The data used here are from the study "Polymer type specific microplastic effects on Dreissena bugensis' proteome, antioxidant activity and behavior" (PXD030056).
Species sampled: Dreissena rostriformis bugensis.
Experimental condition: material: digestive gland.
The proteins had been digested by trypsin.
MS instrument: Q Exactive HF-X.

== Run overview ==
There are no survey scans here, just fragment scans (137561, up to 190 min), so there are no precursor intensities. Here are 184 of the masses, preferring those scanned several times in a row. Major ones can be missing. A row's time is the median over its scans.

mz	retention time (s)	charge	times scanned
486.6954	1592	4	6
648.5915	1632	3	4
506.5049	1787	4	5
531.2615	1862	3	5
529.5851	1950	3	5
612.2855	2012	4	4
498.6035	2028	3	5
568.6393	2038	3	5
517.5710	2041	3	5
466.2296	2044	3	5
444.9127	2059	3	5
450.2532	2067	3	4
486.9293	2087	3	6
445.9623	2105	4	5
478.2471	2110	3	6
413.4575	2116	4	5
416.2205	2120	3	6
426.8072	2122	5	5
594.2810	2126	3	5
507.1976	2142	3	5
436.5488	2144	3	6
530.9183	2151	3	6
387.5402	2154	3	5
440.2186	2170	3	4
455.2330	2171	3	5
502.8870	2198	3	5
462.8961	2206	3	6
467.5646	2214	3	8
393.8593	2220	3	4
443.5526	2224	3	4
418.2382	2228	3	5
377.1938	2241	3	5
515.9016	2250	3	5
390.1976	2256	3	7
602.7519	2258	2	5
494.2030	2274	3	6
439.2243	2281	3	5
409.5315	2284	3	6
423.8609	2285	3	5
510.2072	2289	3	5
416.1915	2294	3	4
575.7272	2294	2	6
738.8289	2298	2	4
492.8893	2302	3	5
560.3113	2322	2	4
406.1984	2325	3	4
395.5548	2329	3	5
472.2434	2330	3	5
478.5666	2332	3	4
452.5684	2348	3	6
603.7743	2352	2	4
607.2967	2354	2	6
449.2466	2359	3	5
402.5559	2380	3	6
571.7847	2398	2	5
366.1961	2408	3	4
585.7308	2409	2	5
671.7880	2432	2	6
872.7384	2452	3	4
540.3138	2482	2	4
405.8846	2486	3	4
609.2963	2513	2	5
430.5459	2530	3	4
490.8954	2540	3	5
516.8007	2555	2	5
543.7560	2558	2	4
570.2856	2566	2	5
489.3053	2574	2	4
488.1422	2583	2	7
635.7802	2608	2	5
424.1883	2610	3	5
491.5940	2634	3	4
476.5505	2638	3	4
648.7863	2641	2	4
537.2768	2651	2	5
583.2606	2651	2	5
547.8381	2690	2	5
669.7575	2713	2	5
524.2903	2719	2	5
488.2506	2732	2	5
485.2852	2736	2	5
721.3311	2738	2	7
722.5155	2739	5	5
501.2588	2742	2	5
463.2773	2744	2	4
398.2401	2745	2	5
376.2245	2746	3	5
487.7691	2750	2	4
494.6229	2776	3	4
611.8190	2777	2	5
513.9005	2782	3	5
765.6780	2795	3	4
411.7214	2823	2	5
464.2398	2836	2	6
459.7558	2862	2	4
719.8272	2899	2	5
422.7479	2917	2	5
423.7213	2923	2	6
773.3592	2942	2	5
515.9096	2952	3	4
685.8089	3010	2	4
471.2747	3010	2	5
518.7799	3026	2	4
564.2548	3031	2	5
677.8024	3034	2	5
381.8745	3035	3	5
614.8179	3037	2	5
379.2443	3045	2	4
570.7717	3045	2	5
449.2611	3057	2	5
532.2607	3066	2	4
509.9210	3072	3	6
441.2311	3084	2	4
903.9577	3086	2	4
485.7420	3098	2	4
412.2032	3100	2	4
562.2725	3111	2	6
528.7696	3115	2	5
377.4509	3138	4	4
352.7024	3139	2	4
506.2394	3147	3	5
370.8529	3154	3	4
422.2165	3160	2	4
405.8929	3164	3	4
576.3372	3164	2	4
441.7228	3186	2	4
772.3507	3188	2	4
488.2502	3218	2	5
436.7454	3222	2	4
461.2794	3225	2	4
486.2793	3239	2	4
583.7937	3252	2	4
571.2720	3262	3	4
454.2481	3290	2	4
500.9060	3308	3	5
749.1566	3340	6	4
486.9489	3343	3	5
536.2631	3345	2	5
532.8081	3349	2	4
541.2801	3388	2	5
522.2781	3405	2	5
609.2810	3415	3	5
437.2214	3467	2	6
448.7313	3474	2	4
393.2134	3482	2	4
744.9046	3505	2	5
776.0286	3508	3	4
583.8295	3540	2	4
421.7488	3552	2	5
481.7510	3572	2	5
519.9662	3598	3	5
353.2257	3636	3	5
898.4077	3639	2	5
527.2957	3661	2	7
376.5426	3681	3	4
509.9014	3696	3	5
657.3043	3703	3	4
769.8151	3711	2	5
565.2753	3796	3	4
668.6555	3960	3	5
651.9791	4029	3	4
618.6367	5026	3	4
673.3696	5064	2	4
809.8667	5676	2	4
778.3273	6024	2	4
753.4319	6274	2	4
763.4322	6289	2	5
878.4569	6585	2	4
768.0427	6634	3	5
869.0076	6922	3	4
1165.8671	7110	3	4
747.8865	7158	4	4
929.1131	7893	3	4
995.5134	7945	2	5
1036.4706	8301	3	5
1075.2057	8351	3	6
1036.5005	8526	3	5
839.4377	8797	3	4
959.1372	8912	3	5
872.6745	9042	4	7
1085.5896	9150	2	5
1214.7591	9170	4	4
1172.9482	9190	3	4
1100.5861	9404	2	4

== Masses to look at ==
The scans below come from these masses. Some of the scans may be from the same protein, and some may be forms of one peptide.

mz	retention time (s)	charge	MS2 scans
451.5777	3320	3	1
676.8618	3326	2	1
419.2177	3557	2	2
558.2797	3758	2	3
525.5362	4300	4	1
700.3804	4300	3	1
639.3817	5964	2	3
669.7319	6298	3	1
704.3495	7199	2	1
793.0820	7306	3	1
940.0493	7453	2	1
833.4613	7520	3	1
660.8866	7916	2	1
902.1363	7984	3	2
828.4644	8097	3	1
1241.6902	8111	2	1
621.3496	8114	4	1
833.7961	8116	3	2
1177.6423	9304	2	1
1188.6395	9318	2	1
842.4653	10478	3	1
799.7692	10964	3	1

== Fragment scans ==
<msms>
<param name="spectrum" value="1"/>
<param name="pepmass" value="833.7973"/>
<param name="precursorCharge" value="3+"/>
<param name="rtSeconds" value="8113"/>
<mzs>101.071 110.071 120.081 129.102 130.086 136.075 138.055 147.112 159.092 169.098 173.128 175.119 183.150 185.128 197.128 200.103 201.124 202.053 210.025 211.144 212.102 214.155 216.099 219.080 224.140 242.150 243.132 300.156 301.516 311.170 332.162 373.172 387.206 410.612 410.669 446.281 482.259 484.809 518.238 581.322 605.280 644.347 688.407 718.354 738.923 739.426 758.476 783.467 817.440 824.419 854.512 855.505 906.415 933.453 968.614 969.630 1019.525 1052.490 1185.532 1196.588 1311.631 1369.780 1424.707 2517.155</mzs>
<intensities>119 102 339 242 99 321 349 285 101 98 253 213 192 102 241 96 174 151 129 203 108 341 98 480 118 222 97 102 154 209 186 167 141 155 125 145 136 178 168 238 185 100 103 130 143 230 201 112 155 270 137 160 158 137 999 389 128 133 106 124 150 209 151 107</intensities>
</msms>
Potential peptides:
1. AM[+15.9949]IC[+57.0215]IITNPVNSTVPIAAEVLKK at M+1 0.90
Source protein: Malate dehydrogenase (DPMN_015917, A0A9D4S426, Dreissena polymorpha)
Fragment matches: 147.112 (y1); 758.476 (y7); 968.614 (y9); 484.809 (y9++); 783.467 (y15++); 219.080 (b2); 332.162 (b3); 605.280 (b5); 718.354 (b6); 933.453 (b8); 129.102 (y1-H2O); 130.086 (y1-NH3); 300.156 (internal AEV); 311.170 (internal NPV); 387.206 (internal IC[+57.0215]I); 482.259 (internal PIAAE)

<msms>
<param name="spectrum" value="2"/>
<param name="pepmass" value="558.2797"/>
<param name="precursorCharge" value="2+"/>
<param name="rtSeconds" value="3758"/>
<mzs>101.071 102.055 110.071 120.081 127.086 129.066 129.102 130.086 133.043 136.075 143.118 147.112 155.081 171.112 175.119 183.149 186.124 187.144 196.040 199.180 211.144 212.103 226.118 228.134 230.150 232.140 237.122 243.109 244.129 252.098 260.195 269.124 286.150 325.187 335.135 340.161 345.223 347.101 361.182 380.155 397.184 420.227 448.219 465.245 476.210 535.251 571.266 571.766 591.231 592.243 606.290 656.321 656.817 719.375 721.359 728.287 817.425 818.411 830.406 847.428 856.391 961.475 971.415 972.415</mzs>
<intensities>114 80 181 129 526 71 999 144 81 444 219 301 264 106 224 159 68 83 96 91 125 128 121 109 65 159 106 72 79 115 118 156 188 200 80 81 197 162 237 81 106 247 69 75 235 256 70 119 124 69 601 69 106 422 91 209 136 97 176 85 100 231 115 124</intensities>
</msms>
Potential peptides:
1. GPNQLADC[+57.0215]LK 0.99
Source protein: Malate dehydrogenase (DPMN_015917, A0A9D4S426, Dreissena polymorpha)
Fragment matches: 147.112 (y1); 260.195 (y2); 420.227 (y3); 535.251 (y4); 606.290 (y5); 719.375 (y6); 847.428 (y7); 961.475 (y8); 155.081 (b2); 269.124 (b3); 397.184 (b4); 129.102 (y1-H2O); 130.086 (y1-NH3); 830.406 (y7-NH3); 252.098 (b3-NH3); 380.155 (b4-NH3); 127.086 (a2); 340.161 (internal PNQ); 347.101 (internal ADC[+57.0215]); 101.071 (immonium Q); 133.043 (immonium C(cam))

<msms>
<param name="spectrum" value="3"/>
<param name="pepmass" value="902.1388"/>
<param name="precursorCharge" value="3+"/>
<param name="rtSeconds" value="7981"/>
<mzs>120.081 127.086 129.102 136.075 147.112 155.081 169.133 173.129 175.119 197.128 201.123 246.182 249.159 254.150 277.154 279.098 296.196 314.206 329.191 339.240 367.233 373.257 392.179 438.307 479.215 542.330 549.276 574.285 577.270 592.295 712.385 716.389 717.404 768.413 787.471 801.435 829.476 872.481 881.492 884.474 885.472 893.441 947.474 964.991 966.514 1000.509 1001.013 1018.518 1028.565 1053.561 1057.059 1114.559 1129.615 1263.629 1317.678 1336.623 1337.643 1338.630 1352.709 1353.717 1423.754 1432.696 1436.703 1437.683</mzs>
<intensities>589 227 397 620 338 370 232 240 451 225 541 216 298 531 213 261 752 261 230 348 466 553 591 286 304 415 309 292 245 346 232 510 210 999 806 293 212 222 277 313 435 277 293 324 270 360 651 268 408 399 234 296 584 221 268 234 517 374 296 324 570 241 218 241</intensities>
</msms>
Potential peptides:
1. LTLYDIAHTPGVAADLSHISSPAQVK 0.90
Source protein: Malate dehydrogenase (DPMN_015917, A0A9D4S426, Dreissena polymorpha)
Fragment matches: 147.112 (y1); 246.182 (y2); 542.330 (y5); 716.389 (y7); 829.476 (y8); 1053.561 (y10); 1352.709 (b13); 1423.754 (b14); 712.385 (b14++); 129.102 (y1-H2O); 197.128 (b2-H2O); 136.075 (immonium Y); 1353.717 (b13 M+1)

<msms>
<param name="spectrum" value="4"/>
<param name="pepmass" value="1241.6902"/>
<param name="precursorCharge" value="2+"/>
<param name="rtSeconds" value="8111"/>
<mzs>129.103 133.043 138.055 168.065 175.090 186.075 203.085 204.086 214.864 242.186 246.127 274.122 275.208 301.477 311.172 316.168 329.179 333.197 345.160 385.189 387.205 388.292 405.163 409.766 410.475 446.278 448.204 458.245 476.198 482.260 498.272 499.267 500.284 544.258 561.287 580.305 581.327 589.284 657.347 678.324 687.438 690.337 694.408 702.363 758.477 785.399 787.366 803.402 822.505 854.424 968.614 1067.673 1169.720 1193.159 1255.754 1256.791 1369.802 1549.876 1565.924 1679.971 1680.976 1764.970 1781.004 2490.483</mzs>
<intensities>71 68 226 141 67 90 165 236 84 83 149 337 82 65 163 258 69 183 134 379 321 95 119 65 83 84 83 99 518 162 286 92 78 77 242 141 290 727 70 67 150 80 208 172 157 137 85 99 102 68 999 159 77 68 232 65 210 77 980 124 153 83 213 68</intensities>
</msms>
Potential peptides:
1. AMIC[+57.0215]IITNPVNSTVPIAAEVLKK 0.99
Source protein: Malate dehydrogenase (DPMN_015917, A0A9D4S426, Dreissena polymorpha)
Fragment matches: 275.208 (y2); 388.292 (y3); 687.438 (y6); 758.477 (y7); 968.614 (y9); 1067.673 (y10); 1255.754 (y12); 1369.802 (y13); 1565.924 (y15); 1679.971 (y16); 1781.004 (y17); 203.085 (b2); 316.168 (b3); 476.198 (b4); 589.284 (b5); 702.363 (b6); 129.103 (y1-H2O); 785.399 (b7-H2O); 175.090 (a2); 448.204 (a4); 561.287 (a5); 242.186 (internal LK); 246.127 (internal IC[+57.0215]-CO); 274.122 (internal IC[+57.0215]); 311.172 (internal NPV); 329.179 (internal ITN); 387.205 (internal IC[+57.0215]I); 405.163 (internal MIC[+57.0215]); 482.260 (internal PIAAE); 581.327 (internal PIAAEV); 133.043 (immonium C(cam)); 1680.976 (y16 M+1)

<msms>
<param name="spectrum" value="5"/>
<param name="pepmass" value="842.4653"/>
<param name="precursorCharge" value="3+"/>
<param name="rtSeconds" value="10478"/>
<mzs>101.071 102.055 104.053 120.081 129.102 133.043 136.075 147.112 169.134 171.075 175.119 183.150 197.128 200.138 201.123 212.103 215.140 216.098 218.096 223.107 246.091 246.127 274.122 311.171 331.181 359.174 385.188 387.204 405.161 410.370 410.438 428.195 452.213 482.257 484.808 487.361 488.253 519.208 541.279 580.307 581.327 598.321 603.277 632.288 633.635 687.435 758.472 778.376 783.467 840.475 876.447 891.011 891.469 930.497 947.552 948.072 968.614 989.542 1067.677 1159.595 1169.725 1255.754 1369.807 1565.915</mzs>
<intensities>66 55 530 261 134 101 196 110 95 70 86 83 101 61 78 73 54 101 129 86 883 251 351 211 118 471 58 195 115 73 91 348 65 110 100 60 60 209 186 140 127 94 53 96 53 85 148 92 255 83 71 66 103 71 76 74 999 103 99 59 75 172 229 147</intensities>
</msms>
Relative to scan 4, this peptide measures about 43.01 Da heavier. Shared peaks include that scan's y6, y7, y9, y10, y12, y13 and y15. Shifted by that mass: scan 4's b2 to 246.091, b3 to 359.174, b4 to 519.208, b5 to 632.288.
Potential peptides:
1. [+43.0058]-AMIC[+57.0215]IITNPVNSTVPIAAEVLKK 0.85
Source protein: Malate dehydrogenase (DPMN_015917, A0A9D4S426, Dreissena polymorpha)
Fragment matches: 147.112 (y1); 487.361 (y4); 687.435 (y6); 758.472 (y7); 968.614 (y9); 484.808 (y9++); 1067.677 (y10); 1255.754 (y12); 1369.807 (y13); 1565.915 (y15); 783.467 (y15++); 840.475 (y16++); 891.011 (y17++); 947.552 (y18++); 246.091 (b2); 359.174 (b3); 519.208 (b4); 632.288 (b5); 129.102 (y1-H2O); 218.096 (a2); 331.181 (a3); 169.134 (internal PV-CO); 197.128 (internal PV); 201.123 (internal TV); 212.103 (internal NP); 215.140 (internal IT); 216.098 (internal TN); 246.127 (internal IC[+57.0215]-CO); 274.122 (internal IC[+57.0215]); 311.171 (internal NPV); 387.204 (internal IC[+57.0215]I); 405.161 (internal MIC[+57.0215]); 482.257 (internal PIAAE); 488.253 (internal C[+57.0215]IIT); 581.327 (internal PIAAEV); 598.321 (internal PVNSTV); 102.055 (immonium E); 104.053 (immonium M); 133.043 (immonium C(cam))

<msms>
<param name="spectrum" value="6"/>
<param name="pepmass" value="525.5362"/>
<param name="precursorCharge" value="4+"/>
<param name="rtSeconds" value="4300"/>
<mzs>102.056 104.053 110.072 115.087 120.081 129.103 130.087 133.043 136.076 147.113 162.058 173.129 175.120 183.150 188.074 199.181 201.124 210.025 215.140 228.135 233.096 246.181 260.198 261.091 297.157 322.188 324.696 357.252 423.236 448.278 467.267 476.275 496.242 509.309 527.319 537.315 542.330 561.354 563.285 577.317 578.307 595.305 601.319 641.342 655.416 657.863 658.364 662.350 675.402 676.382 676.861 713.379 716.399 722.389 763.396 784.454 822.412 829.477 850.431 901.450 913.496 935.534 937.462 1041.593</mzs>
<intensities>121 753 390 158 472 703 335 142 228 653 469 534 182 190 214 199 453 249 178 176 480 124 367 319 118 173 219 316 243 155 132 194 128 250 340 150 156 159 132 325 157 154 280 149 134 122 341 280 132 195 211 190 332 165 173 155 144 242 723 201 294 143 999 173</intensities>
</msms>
Relative to scan 3, this peptide measures about 605.28 Da lighter. Recurring here: that scan's y1, y2, y5, y7 and y8.
Potential peptides:
1. IAHTPGVAADLSHISSPAQVK 0.99
Source protein: Malate dehydrogenase (DPMN_015917, A0A9D4S426, Dreissena polymorpha)
Fragment matches: 147.113 (y1); 246.181 (y2); 542.330 (y5); 716.399 (y7); 829.477 (y8); 641.342 (y12++); 676.861 (y13++); 322.188 (b3); 423.236 (b4); 577.317 (b6); 676.382 (b7); 129.103 (y1-H2O); 130.087 (y1-NH3); 658.364 (b7-H2O); 228.135 (internal GVA); 297.157 (internal PAQ); 110.072 (immonium H)

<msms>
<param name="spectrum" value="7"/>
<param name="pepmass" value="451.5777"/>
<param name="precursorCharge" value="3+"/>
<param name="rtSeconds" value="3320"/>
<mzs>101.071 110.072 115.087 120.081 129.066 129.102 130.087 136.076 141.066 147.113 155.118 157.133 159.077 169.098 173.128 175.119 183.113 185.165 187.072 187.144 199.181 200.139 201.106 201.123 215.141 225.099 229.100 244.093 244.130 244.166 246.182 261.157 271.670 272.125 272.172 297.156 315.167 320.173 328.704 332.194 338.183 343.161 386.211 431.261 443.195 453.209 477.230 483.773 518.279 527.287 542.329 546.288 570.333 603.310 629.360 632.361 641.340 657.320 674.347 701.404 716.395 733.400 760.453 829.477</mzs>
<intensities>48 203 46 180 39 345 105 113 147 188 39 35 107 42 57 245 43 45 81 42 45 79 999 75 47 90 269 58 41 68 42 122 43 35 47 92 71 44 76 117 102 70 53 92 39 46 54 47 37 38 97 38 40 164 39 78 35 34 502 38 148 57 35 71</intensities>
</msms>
Against scan 6, the neutral mass is about 746.40 Da lighter. Recurring here: scan 6's y1, y2, y5, y7, y8 and y12++.
Potential peptides:
1. ADLSHISSPAQVK 0.99
Source protein: Malate dehydrogenase (DPMN_015917, A0A9D4S426, Dreissena polymorpha)
Fragment matches: 147.113 (y1); 246.182 (y2); 542.329 (y5); 271.670 (y5++); 629.360 (y6); 716.395 (y7); 829.477 (y8); 483.773 (y9++); 527.287 (y10++); 641.340 (y12++); 187.072 (b2); 129.102 (y1-H2O); 130.087 (y1-NH3); 518.279 (y10-H2O++); 159.077 (a2); 101.071 (immonium Q); 110.072 (immonium H)

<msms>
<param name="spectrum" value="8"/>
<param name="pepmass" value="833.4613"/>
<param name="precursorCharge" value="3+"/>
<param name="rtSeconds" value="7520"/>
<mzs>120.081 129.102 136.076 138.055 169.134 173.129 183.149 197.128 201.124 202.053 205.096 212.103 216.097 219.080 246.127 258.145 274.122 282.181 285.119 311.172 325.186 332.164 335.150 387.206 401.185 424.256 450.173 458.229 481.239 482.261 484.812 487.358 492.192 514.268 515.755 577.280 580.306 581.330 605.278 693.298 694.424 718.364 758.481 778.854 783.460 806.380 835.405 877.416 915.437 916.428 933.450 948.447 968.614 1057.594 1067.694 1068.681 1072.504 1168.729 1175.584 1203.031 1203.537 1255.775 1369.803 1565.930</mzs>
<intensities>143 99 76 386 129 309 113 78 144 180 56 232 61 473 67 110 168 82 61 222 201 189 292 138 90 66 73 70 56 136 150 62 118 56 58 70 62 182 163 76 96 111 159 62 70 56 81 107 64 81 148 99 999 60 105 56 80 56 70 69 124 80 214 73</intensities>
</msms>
Against scan 4, the neutral mass is about 16.00 Da heavier. Shared peaks include scan 4's y7, y9, y10, y12, y13 and y15. Moved by the same mass: that scan's b2 to 219.080, b3 to 332.164, b4 to 492.192, b5 to 605.278, b6 to 718.364.
Potential peptides:
1. AM[+15.9949]IC[+57.0215]IITNPVNSTVPIAAEVLKK 0.99
Source protein: Malate dehydrogenase (DPMN_015917, A0A9D4S426, Dreissena polymorpha)
Fragment matches: 487.358 (y4); 758.481 (y7); 968.614 (y9); 484.812 (y9++); 1067.694 (y10); 1168.729 (y11); 1255.775 (y12); 1369.803 (y13); 1565.930 (y15); 783.460 (y15++); 219.080 (b2); 332.164 (b3); 492.192 (b4); 605.278 (b5); 718.364 (b6); 933.450 (b8); 129.102 (y1-H2O); 915.437 (b8-H2O); 916.428 (b8-NH3); 577.280 (a5); 282.181 (internal PIA); 311.172 (internal NPV); 387.206 (internal IC[+57.0215]I); 482.261 (internal PIAAE); 581.330 (internal PIAAEV)

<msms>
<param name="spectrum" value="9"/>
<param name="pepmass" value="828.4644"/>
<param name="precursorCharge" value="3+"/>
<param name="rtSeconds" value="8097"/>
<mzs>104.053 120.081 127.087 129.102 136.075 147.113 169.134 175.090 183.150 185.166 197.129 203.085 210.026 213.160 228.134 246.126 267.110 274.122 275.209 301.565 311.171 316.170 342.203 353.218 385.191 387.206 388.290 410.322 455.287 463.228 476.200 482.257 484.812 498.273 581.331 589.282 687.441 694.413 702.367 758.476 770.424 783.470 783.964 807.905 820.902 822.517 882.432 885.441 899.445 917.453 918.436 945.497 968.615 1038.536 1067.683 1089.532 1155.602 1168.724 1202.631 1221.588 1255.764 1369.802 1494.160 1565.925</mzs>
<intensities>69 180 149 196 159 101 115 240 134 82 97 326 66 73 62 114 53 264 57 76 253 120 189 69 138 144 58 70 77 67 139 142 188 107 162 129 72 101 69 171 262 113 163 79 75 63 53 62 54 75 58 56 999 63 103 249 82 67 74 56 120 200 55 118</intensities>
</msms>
Potential peptides:
1. AMIC[+57.0215]IITNPVNSTVPIAAEVLKK at M+1 0.99
Source protein: Malate dehydrogenase (DPMN_015917, A0A9D4S426, Dreissena polymorpha)
Fragment matches: 147.113 (y1); 275.209 (y2); 388.290 (y3); 687.441 (y6); 758.476 (y7); 968.615 (y9); 484.812 (y9++); 1067.683 (y10); 1168.724 (y11); 1255.764 (y12); 1369.802 (y13); 1565.925 (y15); 783.470 (y15++); 203.085 (b2); 316.170 (b3); 476.200 (b4); 589.282 (b5); 702.367 (b6); 917.453 (b8); 129.102 (y1-H2O); 899.445 (b8-H2O); 175.090 (a2); 169.134 (internal PV-CO); 185.166 (internal VL-CO); 197.129 (internal PV); 213.160 (internal VL); 246.126 (internal IC[+57.0215]-CO); 274.122 (internal IC[+57.0215]); 311.171 (internal NPV); 342.203 (internal EVL); 353.218 (internal PIAA); 387.206 (internal IC[+57.0215]I); 581.331 (internal PIAAEV); 104.053 (immonium M); 783.964 (y15++ M+1)

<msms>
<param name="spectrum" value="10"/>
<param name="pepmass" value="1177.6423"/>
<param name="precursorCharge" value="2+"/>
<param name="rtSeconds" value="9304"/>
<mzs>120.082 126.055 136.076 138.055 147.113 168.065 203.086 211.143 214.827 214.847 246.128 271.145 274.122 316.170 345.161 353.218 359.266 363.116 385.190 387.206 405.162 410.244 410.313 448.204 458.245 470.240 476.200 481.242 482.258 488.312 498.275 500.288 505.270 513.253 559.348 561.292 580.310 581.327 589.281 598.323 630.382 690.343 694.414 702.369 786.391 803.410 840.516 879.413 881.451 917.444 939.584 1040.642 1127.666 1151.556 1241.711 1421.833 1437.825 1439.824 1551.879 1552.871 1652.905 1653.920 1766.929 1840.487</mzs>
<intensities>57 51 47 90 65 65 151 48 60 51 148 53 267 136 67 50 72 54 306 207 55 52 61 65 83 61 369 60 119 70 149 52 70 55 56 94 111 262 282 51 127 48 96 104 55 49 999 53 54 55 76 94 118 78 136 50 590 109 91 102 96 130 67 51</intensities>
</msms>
Against scan 4, the neutral mass is about 128.10 Da lighter. The peaks in common include that scan's b2, b3, b4, b5 and b6. Moved by the same mass: that scan's y2 to 147.113 (y1 here), y6 to 559.348 (y5 here), y7 to 630.382 (y6 here), y9 to 840.516 (y8 here), y10 to 939.584 (y9 here).
Potential peptides:
1. AMIC[+57.0215]IITNPVNSTVPIAAEVLK 0.99
Source protein: Malate dehydrogenase (DPMN_015917, A0A9D4S426, Dreissena polymorpha)
Fragment matches: 147.113 (y1); 359.266 (y3); 488.312 (y4); 559.348 (y5); 630.382 (y6); 840.516 (y8); 939.584 (y9); 1040.642 (y10); 1127.666 (y11); 1241.711 (y12); 1437.825 (y14); 1551.879 (y15); 1652.905 (y16); 203.086 (b2); 316.170 (b3); 476.200 (b4); 589.281 (b5); 702.369 (b6); 803.410 (b7); 917.444 (b8); 448.204 (a4); 561.292 (a5); 211.143 (internal PI); 246.128 (internal IC[+57.0215]-CO); 274.122 (internal IC[+57.0215]); 353.218 (internal PIAA); 387.206 (internal IC[+57.0215]I); 405.162 (internal MIC[+57.0215]); 482.258 (internal PIAAE); 500.288 (internal IC[+57.0215]II); 581.327 (internal PIAAEV); 598.323 (internal PVNSTV); 1552.871 (y15 M+1); 1653.920 (y16 M+1)

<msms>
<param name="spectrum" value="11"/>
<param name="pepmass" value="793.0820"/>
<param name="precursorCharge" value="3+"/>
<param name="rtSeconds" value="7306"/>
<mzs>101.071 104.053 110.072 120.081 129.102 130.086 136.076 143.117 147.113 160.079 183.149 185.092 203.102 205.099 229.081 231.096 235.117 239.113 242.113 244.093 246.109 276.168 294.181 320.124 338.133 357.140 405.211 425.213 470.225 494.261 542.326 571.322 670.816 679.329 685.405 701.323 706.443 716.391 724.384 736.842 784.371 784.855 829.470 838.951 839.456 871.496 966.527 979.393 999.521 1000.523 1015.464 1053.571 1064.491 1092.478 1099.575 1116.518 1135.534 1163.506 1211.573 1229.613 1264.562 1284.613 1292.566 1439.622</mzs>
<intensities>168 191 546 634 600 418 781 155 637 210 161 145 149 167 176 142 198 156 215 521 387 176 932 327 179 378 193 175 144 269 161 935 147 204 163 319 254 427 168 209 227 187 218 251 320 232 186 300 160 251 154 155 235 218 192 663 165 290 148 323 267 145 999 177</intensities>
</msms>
Relative to scan 6, the neutral mass is about 278.11 Da heavier. The peaks in common include scan 6's y1, y5, y7 and y8.
Potential peptides:
1. YDIAHTPGVAADLSHISSPAQVK 0.90
Source protein: Malate dehydrogenase (DPMN_015917, A0A9D4S426, Dreissena polymorpha)
Fragment matches: 147.113 (y1); 542.326 (y5); 716.391 (y7); 829.470 (y8); 966.527 (y9); 1053.571 (y10); 838.951 (y17++); 701.323 (b6); 1211.573 (b12); 129.102 (y1-H2O); 130.086 (y1-NH3); 425.213 (internal SHIS); 101.071 (immonium Q); 110.072 (immonium H); 136.076 (immonium Y); 839.456 (y17++ M+1)

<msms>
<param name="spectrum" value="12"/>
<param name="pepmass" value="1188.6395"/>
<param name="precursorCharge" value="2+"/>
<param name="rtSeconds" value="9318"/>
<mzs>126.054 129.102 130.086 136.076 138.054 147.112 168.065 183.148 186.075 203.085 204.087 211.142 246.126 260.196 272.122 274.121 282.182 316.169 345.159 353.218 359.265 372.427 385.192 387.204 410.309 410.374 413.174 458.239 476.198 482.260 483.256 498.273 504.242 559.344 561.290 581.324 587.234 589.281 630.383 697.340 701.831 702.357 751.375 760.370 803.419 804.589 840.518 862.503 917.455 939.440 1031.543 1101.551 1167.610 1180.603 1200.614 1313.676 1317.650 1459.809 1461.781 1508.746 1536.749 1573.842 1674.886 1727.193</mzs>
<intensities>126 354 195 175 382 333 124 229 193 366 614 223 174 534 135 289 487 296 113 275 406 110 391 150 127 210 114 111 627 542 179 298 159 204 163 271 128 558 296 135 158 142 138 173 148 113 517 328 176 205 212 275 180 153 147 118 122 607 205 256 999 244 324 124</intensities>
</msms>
Potential peptides: unidentified

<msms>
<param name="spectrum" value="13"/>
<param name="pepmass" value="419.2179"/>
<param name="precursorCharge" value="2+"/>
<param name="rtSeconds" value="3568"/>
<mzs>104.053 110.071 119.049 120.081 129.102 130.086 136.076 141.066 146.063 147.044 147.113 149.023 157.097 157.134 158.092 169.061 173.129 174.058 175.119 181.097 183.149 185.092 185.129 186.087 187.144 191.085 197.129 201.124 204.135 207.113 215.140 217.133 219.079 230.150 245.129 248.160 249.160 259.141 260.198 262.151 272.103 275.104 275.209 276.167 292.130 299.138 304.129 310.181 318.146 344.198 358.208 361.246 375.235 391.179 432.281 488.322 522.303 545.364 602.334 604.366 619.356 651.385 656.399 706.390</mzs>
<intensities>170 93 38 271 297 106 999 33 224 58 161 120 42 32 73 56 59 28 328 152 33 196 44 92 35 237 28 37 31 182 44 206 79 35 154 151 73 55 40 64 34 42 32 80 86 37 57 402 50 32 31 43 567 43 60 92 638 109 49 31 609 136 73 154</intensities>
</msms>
Potential peptides:
1. MSPFVTR 0.99
Source protein: Malate dehydrogenase (DPMN_015917, A0A9D4S426, Dreissena polymorpha)
Fragment matches: 175.119 (y1); 276.167 (y2); 375.235 (y3); 522.303 (y4); 619.356 (y5); 310.181 (y5++); 706.390 (y6); 219.079 (b2); 158.092 (y1-NH3); 259.141 (y2-NH3); 358.208 (y3-NH3); 602.334 (y5-NH3); 191.085 (a2); 157.097 (internal SP-CO); 173.129 (internal VT-CO); 185.092 (internal SP); 201.124 (internal VT); 217.133 (internal PF-CO); 245.129 (internal PF); 344.198 (internal PFV); 104.053 (immonium M); 120.081 (immonium F)

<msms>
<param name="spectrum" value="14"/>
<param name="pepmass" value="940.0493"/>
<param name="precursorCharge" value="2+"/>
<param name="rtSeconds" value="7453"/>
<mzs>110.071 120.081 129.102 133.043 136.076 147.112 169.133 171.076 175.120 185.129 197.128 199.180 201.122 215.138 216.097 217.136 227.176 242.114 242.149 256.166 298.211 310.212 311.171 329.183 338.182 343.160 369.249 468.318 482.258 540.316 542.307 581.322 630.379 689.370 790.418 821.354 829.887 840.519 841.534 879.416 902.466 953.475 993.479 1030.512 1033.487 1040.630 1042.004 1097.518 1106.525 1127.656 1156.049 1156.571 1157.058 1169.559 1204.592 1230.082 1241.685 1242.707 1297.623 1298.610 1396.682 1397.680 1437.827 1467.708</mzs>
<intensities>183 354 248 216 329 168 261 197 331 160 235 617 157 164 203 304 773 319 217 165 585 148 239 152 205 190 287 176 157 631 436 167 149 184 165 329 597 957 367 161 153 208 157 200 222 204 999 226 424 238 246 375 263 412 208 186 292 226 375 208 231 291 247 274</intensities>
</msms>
Compared with scan 10, the neutral mass is about 475.19 Da lighter. Shared peaks include that scan's y1, y6, y8, y10, y11, y12 and y14. Shifted by that mass: scan 10's b6 to 227.176 (b2 here).
Potential peptides:
1. IITNPVNSTVPIAAEVLK 0.90
Source protein: Malate dehydrogenase (DPMN_015917, A0A9D4S426, Dreissena polymorpha)
Fragment matches: 147.112 (y1); 630.379 (y6); 840.519 (y8); 1040.630 (y10); 1127.656 (y11); 1241.685 (y12); 1437.827 (y14); 227.176 (b2); 129.102 (y1-H2O); 310.212 (b3-H2O); 199.180 (a2); 256.166 (internal IAA); 311.171 (internal NPV); 329.183 (internal ITN); 482.258 (internal PIAAE)

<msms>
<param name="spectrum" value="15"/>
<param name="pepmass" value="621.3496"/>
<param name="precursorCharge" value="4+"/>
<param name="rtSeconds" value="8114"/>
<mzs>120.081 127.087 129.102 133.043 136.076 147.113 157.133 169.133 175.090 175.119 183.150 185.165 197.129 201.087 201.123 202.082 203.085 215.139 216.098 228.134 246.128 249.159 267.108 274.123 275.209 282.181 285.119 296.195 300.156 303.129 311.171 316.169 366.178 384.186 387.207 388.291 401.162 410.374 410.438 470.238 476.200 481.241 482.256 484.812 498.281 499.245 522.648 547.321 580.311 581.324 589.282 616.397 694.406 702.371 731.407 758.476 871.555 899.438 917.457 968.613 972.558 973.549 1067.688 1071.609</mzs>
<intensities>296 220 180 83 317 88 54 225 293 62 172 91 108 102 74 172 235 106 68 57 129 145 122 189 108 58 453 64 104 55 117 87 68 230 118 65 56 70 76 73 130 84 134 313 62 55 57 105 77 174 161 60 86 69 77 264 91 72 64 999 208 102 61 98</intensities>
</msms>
The same neutral mass as scan 4, in a different charge state and at about the same time. Shared peaks include scan 4's b4, b5, b6, y2, y3, y7, y9 and y10.
Potential peptides:
1. AMIC[+57.0215]IITNPVNSTVPIAAEVLKK 0.99
Source protein: Malate dehydrogenase (DPMN_015917, A0A9D4S426, Dreissena polymorpha)
Fragment matches: 147.113 (y1); 275.209 (y2); 388.291 (y3); 616.397 (y5); 758.476 (y7); 871.555 (y8); 968.613 (y9); 484.812 (y9++); 1067.688 (y10); 522.648 (y15+++); 203.085 (b2); 316.169 (b3); 476.200 (b4); 589.282 (b5); 702.371 (b6); 917.457 (b8); 129.102 (y1-H2O); 899.438 (b8-H2O); 175.090 (a2); 282.181 (internal PIA); 285.119 (internal NST-H2O); 300.156 (internal AEV); 303.129 (internal NST); 311.171 (internal NPV); 387.207 (internal IC[+57.0215]I); 133.043 (immonium C(cam))

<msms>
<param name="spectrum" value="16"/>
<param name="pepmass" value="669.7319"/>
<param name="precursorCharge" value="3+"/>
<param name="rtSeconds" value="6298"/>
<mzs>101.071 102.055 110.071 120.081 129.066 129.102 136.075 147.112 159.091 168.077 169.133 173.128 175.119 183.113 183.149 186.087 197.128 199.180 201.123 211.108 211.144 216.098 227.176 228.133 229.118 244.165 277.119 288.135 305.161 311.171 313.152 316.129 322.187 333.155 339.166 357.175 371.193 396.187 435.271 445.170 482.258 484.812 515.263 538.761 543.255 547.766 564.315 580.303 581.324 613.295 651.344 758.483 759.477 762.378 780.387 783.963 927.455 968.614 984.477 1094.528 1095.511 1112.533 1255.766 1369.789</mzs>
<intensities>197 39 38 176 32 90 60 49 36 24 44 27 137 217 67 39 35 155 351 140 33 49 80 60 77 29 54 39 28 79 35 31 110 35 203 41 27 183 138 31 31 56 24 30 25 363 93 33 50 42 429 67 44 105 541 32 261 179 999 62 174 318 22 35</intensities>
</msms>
Compared with scan 14, this peptide measures about 128.09 Da heavier. The peaks in common include that scan's b2 and y1. Moved by the same mass: scan 14's y6 to 758.483 (y7 here), y8 to 968.614 (y9 here), y11 to 1255.766 (y12 here).
Potential peptides:
1. IITNPVNSTVPIAAEVLKK 0.70
Source protein: Malate dehydrogenase (DPMN_015917, A0A9D4S426, Dreissena polymorpha), if the peptide is right
Fragment matches: 147.112 (y1); 758.483 (y7); 968.614 (y9); 484.812 (y9++); 1255.766 (y12); 227.176 (b2); 129.102 (y1-H2O); 199.180 (a2); 102.055 (immonium E)

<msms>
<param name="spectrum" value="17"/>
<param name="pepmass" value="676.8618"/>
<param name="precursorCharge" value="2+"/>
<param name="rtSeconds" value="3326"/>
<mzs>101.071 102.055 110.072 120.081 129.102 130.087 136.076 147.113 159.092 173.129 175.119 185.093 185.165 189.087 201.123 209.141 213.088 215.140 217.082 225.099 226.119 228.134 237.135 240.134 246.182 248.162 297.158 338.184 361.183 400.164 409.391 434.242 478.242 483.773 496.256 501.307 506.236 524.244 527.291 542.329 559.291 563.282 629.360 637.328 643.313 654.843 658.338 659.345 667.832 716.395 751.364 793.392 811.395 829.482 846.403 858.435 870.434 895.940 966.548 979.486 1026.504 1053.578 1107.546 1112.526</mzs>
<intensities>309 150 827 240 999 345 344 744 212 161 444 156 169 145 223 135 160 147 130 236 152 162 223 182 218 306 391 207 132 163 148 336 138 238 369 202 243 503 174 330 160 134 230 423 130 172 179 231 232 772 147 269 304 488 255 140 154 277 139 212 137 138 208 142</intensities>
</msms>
Same neutral mass as scan 7, in a different charge state and at about the same time. Recurring here: scan 7's y1, y2, y5, y6, y7, y8, y9++ and y10++.
Potential peptides:
1. ADLSHISSPAQVK 0.99
Source protein: Malate dehydrogenase (DPMN_015917, A0A9D4S426, Dreissena polymorpha)
Fragment matches: 147.113 (y1); 246.182 (y2); 542.329 (y5); 629.360 (y6); 716.395 (y7); 829.482 (y8); 966.548 (y9); 483.773 (y9++); 1053.578 (y10); 527.291 (y10++); 524.244 (b5); 637.328 (b6); 811.395 (b8); 979.486 (b10); 1107.546 (b11); 129.102 (y1-H2O); 130.087 (y1-NH3); 506.236 (b5-H2O); 793.392 (b8-H2O); 496.256 (a5); 173.129 (internal LS-CO); 185.093 (internal SP); 201.123 (internal LS); 225.099 (internal SH); 228.134 (internal QV); 297.158 (internal PAQ); 338.184 (internal LSH); 101.071 (immonium Q); 110.072 (immonium H)

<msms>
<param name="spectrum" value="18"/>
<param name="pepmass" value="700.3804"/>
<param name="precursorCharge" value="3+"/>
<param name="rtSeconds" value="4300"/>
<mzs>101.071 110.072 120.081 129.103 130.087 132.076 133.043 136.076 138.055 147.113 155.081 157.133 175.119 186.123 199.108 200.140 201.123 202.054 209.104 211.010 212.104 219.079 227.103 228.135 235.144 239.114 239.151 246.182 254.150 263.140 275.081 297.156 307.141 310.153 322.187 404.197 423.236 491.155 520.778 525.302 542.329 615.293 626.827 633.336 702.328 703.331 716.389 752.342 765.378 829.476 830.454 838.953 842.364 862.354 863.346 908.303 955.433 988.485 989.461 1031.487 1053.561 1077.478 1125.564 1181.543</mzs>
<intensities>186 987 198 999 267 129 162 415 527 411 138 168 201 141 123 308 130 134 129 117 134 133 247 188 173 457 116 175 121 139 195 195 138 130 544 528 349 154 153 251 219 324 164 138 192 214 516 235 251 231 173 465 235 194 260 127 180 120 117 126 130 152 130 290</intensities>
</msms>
Same neutral mass as scan 6, in a different charge state and at about the same time. Shared peaks include that scan's b3, b4, y1, y2, y5, y7 and y8.
Potential peptides:
1. IAHTPGVAADLSHISSPAQVK 0.90
Source protein: Malate dehydrogenase (DPMN_015917, A0A9D4S426, Dreissena polymorpha)
Fragment matches: 147.113 (y1); 246.182 (y2); 542.329 (y5); 716.389 (y7); 829.476 (y8); 1053.561 (y10); 838.953 (y17++); 322.187 (b3); 423.236 (b4); 129.103 (y1-H2O); 130.087 (y1-NH3); 525.302 (y5-NH3); 626.827 (b13-H2O++); 157.133 (a2); 228.135 (internal GVA); 254.150 (internal PGV); 297.156 (internal PAQ); 310.153 (internal AHT); 101.071 (immonium Q); 110.072 (immonium H)

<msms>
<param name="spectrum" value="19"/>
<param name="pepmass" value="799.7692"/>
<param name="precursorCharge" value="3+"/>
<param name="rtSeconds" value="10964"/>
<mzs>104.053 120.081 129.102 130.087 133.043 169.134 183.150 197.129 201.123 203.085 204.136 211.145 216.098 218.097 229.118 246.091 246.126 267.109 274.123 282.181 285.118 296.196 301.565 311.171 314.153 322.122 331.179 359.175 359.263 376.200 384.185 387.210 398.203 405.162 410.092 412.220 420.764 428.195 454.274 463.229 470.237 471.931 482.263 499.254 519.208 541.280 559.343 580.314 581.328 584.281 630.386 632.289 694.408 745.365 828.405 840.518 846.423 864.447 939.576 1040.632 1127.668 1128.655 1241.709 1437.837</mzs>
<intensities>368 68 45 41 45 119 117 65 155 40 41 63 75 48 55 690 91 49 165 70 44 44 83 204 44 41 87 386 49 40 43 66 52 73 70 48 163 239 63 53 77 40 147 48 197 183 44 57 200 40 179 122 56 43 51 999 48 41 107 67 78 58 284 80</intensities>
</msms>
Against scan 10, the neutral mass is about 43.02 Da heavier. The peaks in common include scan 10's y5, y6, y8, y9, y10, y11, y12 and y14. Moved by the same mass: scan 10's b4 to 519.208, b5 to 632.289, b7 to 846.423.
Potential peptides:
1. [+43.0058]-AMIC[+57.0215]IITNPVNSTVPIAAEVLK 0.90
Source protein: Malate dehydrogenase (DPMN_015917, A0A9D4S426, Dreissena polymorpha)
Fragment matches: 359.263 (y3); 559.343 (y5); 630.386 (y6); 840.518 (y8); 420.764 (y8++); 939.576 (y9); 1040.632 (y10); 1127.668 (y11); 1241.709 (y12); 1437.837 (y14); 246.091 (b2); 359.175 (b3); 519.208 (b4); 632.289 (b5); 745.365 (b6); 846.423 (b7); 129.102 (y1-H2O); 130.087 (y1-NH3); 828.405 (b7-H2O); 218.097 (a2); 331.179 (a3); 169.134 (internal PV-CO); 183.150 (internal PI-CO); 197.129 (internal PV); 201.123 (internal TV); 211.145 (internal PI); 216.098 (internal TN); 229.118 (internal EV); 246.126 (internal IC[+57.0215]-CO); 274.123 (internal IC[+57.0215]); 282.181 (internal PIA); 311.171 (internal NPV); 398.203 (internal PVNS); 405.162 (internal MIC[+57.0215]); 412.220 (internal TNPV); 482.263 (internal PIAAE); 499.254 (internal PVNST); 581.328 (internal PIAAEV); 104.053 (immonium M); 133.043 (immonium C(cam))

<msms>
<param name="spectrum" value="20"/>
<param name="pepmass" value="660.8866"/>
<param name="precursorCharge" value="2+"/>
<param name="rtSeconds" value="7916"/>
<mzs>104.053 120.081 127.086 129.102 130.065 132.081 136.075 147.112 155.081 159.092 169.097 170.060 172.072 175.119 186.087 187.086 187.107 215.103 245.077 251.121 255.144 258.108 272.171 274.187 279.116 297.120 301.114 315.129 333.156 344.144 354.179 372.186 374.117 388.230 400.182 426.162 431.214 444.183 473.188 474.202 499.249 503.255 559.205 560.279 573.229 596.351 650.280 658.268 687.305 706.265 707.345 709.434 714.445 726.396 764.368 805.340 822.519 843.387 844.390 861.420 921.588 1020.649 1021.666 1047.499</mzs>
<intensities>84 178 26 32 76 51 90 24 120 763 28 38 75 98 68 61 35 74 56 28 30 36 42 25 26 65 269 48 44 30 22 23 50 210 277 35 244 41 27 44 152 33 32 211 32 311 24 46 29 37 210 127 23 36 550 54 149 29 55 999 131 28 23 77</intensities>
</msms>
Potential peptides:
1. [+43.0058]-GAEVVLIPAGVPR 0.85
Source protein: Malate dehydrogenase (DPMN_015917, A0A9D4S426, Dreissena polymorpha)
Fragment matches: 175.119 (y1); 272.171 (y2); 596.351 (y6); 709.434 (y7); 822.519 (y8); 921.588 (y9); 1020.649 (y10); 172.072 (b2); 301.114 (b3); 400.182 (b4); 499.249 (b5); 255.144 (y2-NH3); 372.186 (a4)

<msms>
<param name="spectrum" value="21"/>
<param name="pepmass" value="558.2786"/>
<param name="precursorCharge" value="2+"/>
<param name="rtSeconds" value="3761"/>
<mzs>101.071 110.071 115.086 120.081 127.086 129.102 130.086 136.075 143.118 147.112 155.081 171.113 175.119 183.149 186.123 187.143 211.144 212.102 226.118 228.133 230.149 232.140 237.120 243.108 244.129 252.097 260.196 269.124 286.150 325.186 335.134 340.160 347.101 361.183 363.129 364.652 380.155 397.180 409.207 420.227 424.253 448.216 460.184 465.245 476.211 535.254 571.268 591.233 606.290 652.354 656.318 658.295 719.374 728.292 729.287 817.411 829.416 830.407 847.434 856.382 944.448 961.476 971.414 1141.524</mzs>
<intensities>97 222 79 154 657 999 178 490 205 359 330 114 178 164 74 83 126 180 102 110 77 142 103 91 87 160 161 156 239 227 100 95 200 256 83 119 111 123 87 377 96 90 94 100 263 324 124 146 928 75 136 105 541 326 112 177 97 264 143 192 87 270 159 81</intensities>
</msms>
The same precursor as scan 2 and at about the same time. Recurring here: scan 2's y1, y2, y3, y4, y5, y6, y7 and y8.
Potential peptides:
1. GPNQLADC[+57.0215]LK 0.99
Source protein: Malate dehydrogenase (DPMN_015917, A0A9D4S426, Dreissena polymorpha)
Fragment matches: 147.112 (y1); 260.196 (y2); 420.227 (y3); 535.254 (y4); 606.290 (y5); 719.374 (y6); 847.434 (y7); 961.476 (y8); 155.081 (b2); 269.124 (b3); 397.180 (b4); 129.102 (y1-H2O); 130.086 (y1-NH3); 829.416 (y7-H2O); 830.407 (y7-NH3); 944.448 (y8-NH3); 252.097 (b3-NH3); 380.155 (b4-NH3); 127.086 (a2); 212.102 (internal PN); 243.108 (internal NQ); 340.160 (internal PNQ); 347.101 (internal ADC[+57.0215]); 460.184 (internal LADC[+57.0215]); 101.071 (immonium Q)

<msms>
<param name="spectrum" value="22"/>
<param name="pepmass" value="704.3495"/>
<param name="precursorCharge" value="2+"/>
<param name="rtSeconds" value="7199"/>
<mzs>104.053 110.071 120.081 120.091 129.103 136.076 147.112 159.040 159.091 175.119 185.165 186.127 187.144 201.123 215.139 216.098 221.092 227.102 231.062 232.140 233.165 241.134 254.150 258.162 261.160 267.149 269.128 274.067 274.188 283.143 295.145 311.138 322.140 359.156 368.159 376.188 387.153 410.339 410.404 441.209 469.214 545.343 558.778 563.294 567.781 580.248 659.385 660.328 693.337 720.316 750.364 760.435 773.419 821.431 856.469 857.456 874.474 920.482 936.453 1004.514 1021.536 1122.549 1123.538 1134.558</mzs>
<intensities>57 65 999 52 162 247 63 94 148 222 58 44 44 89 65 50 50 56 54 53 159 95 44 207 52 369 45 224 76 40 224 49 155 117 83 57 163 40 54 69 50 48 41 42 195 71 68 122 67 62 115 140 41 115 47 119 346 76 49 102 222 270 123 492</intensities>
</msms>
Potential peptides:
1. [+43.0058]-DDLFNTNASIVR 0.85
Source protein: Malate dehydrogenase (DPMN_015917, A0A9D4S426, Dreissena polymorpha)
Fragment matches: 175.119 (y1); 274.188 (y2); 545.343 (y5); 659.385 (y6); 760.435 (y7); 874.474 (y8); 1021.536 (y9); 159.040 (b1); 274.067 (b2); 387.153 (b3); 856.469 (y8-H2O); 857.456 (y8-NH3); 1004.514 (y9-NH3); 359.156 (a3); 376.188 (internal DLF); 120.081 (immonium F)

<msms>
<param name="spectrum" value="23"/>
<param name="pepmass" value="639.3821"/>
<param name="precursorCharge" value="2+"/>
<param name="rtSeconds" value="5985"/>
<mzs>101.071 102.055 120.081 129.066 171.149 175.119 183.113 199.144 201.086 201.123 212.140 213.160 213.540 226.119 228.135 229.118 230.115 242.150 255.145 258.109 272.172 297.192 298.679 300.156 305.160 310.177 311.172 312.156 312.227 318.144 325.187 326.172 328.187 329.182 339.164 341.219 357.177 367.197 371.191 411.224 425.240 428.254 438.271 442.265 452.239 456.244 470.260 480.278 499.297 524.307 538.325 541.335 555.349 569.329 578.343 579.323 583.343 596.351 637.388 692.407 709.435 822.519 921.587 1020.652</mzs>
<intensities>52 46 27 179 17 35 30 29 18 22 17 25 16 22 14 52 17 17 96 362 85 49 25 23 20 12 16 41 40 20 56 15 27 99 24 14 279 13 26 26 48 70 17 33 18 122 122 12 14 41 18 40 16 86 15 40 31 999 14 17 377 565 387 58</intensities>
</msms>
Relative to scan 20, this peptide measures about 43.01 Da lighter. The peaks in common include that scan's y1, y2, y6, y7, y8, y9 and y10. Shifted by that mass: that scan's b2 to 129.066, b3 to 258.109, b4 to 357.177, b5 to 456.244.
Potential peptides:
1. GAEVVLIPAGVPR 0.99
Source protein: Malate dehydrogenase (DPMN_015917, A0A9D4S426, Dreissena polymorpha)
Fragment matches: 175.119 (y1); 272.172 (y2); 499.297 (y5); 596.351 (y6); 298.679 (y6++); 709.435 (y7); 822.519 (y8); 921.587 (y9); 1020.652 (y10); 129.066 (b2); 258.109 (b3); 357.177 (b4); 456.244 (b5); 569.329 (b6); 255.145 (y2-NH3); 579.323 (y6-NH3); 692.407 (y7-NH3); 339.164 (b4-H2O); 101.071 (a2); 230.115 (a3); 329.182 (a4); 541.335 (a6); 171.149 (internal VV-CO); 199.144 (internal VV); 201.086 (internal AE); 201.123 (internal EV-CO); 213.160 (internal VL); 226.119 (internal PAG); 228.135 (internal AGV); 229.118 (internal EV); 300.156 (internal AEV); 310.177 (internal EVV-H2O); 312.227 (internal VVL); 325.187 (internal PAGV); 328.187 (internal EVV); 102.055 (immonium E)

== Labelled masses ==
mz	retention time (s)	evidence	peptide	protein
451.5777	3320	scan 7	ADLSHISSPAQVK	Malate dehydrogenase (A0A9D4S426)
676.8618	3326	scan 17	ADLSHISSPAQVK	Malate dehydrogenase (A0A9D4S426)
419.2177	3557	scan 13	MSPFVTR	Malate dehydrogenase (A0A9D4S426)
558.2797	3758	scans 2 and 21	GPNQLADC[+57.0215]LK	Malate dehydrogenase (A0A9D4S426)
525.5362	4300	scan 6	IAHTPGVAADLSHISSPAQVK	Malate dehydrogenase (A0A9D4S426)
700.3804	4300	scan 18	IAHTPGVAADLSHISSPAQVK	Malate dehydrogenase (A0A9D4S426)
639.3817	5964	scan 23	GAEVVLIPAGVPR	Malate dehydrogenase (A0A9D4S426)
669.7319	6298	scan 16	IITNPVNSTVPIAAEVLKK (uncertain)	Malate dehydrogenase (A0A9D4S426), if the peptide is right
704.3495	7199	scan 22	[+43.0058]-DDLFNTNASIVR	Malate dehydrogenase (A0A9D4S426)
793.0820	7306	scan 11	YDIAHTPGVAADLSHISSPAQVK	Malate dehydrogenase (A0A9D4S426)
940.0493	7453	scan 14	IITNPVNSTVPIAAEVLK	Malate dehydrogenase (A0A9D4S426)
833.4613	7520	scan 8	AM[+15.9949]IC[+57.0215]IITNPVNSTVPIAAEVLKK	Malate dehydrogenase (A0A9D4S426)
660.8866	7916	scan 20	[+43.0058]-GAEVVLIPAGVPR	Malate dehydrogenase (A0A9D4S426)
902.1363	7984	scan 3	LTLYDIAHTPGVAADLSHISSPAQVK	Malate dehydrogenase (A0A9D4S426)
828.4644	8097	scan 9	AMIC[+57.0215]IITNPVNSTVPIAAEVLKK at M+1	Malate dehydrogenase (A0A9D4S426)
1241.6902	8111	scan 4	AMIC[+57.0215]IITNPVNSTVPIAAEVLKK	Malate dehydrogenase (A0A9D4S426)
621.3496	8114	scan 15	AMIC[+57.0215]IITNPVNSTVPIAAEVLKK	Malate dehydrogenase (A0A9D4S426)
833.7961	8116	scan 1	AM[+15.9949]IC[+57.0215]IITNPVNSTVPIAAEVLKK at M+1	Malate dehydrogenase (A0A9D4S426)
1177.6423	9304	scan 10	AMIC[+57.0215]IITNPVNSTVPIAAEVLK	Malate dehydrogenase (A0A9D4S426)
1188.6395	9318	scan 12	unknown	-
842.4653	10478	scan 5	[+43.0058]-AMIC[+57.0215]IITNPVNSTVPIAAEVLKK	Malate dehydrogenase (A0A9D4S426)
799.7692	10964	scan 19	[+43.0058]-AMIC[+57.0215]IITNPVNSTVPIAAEVLK	Malate dehydrogenase (A0A9D4S426)

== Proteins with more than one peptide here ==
- Scans 1, 2, 3, 4, 5, 6, 7, 8, 9, 10, 11, 13, 14, 15, 17, 18, 19, 20, 21, 22 and 23: 11 peptides of Malate dehydrogenase (DPMN_015917, A0A9D4S426, Dreissena polymorpha). These scans cover residues 46-78, 82-104, 111-122 and 135-157 of its 337 residues. Scan 16 may belong here too.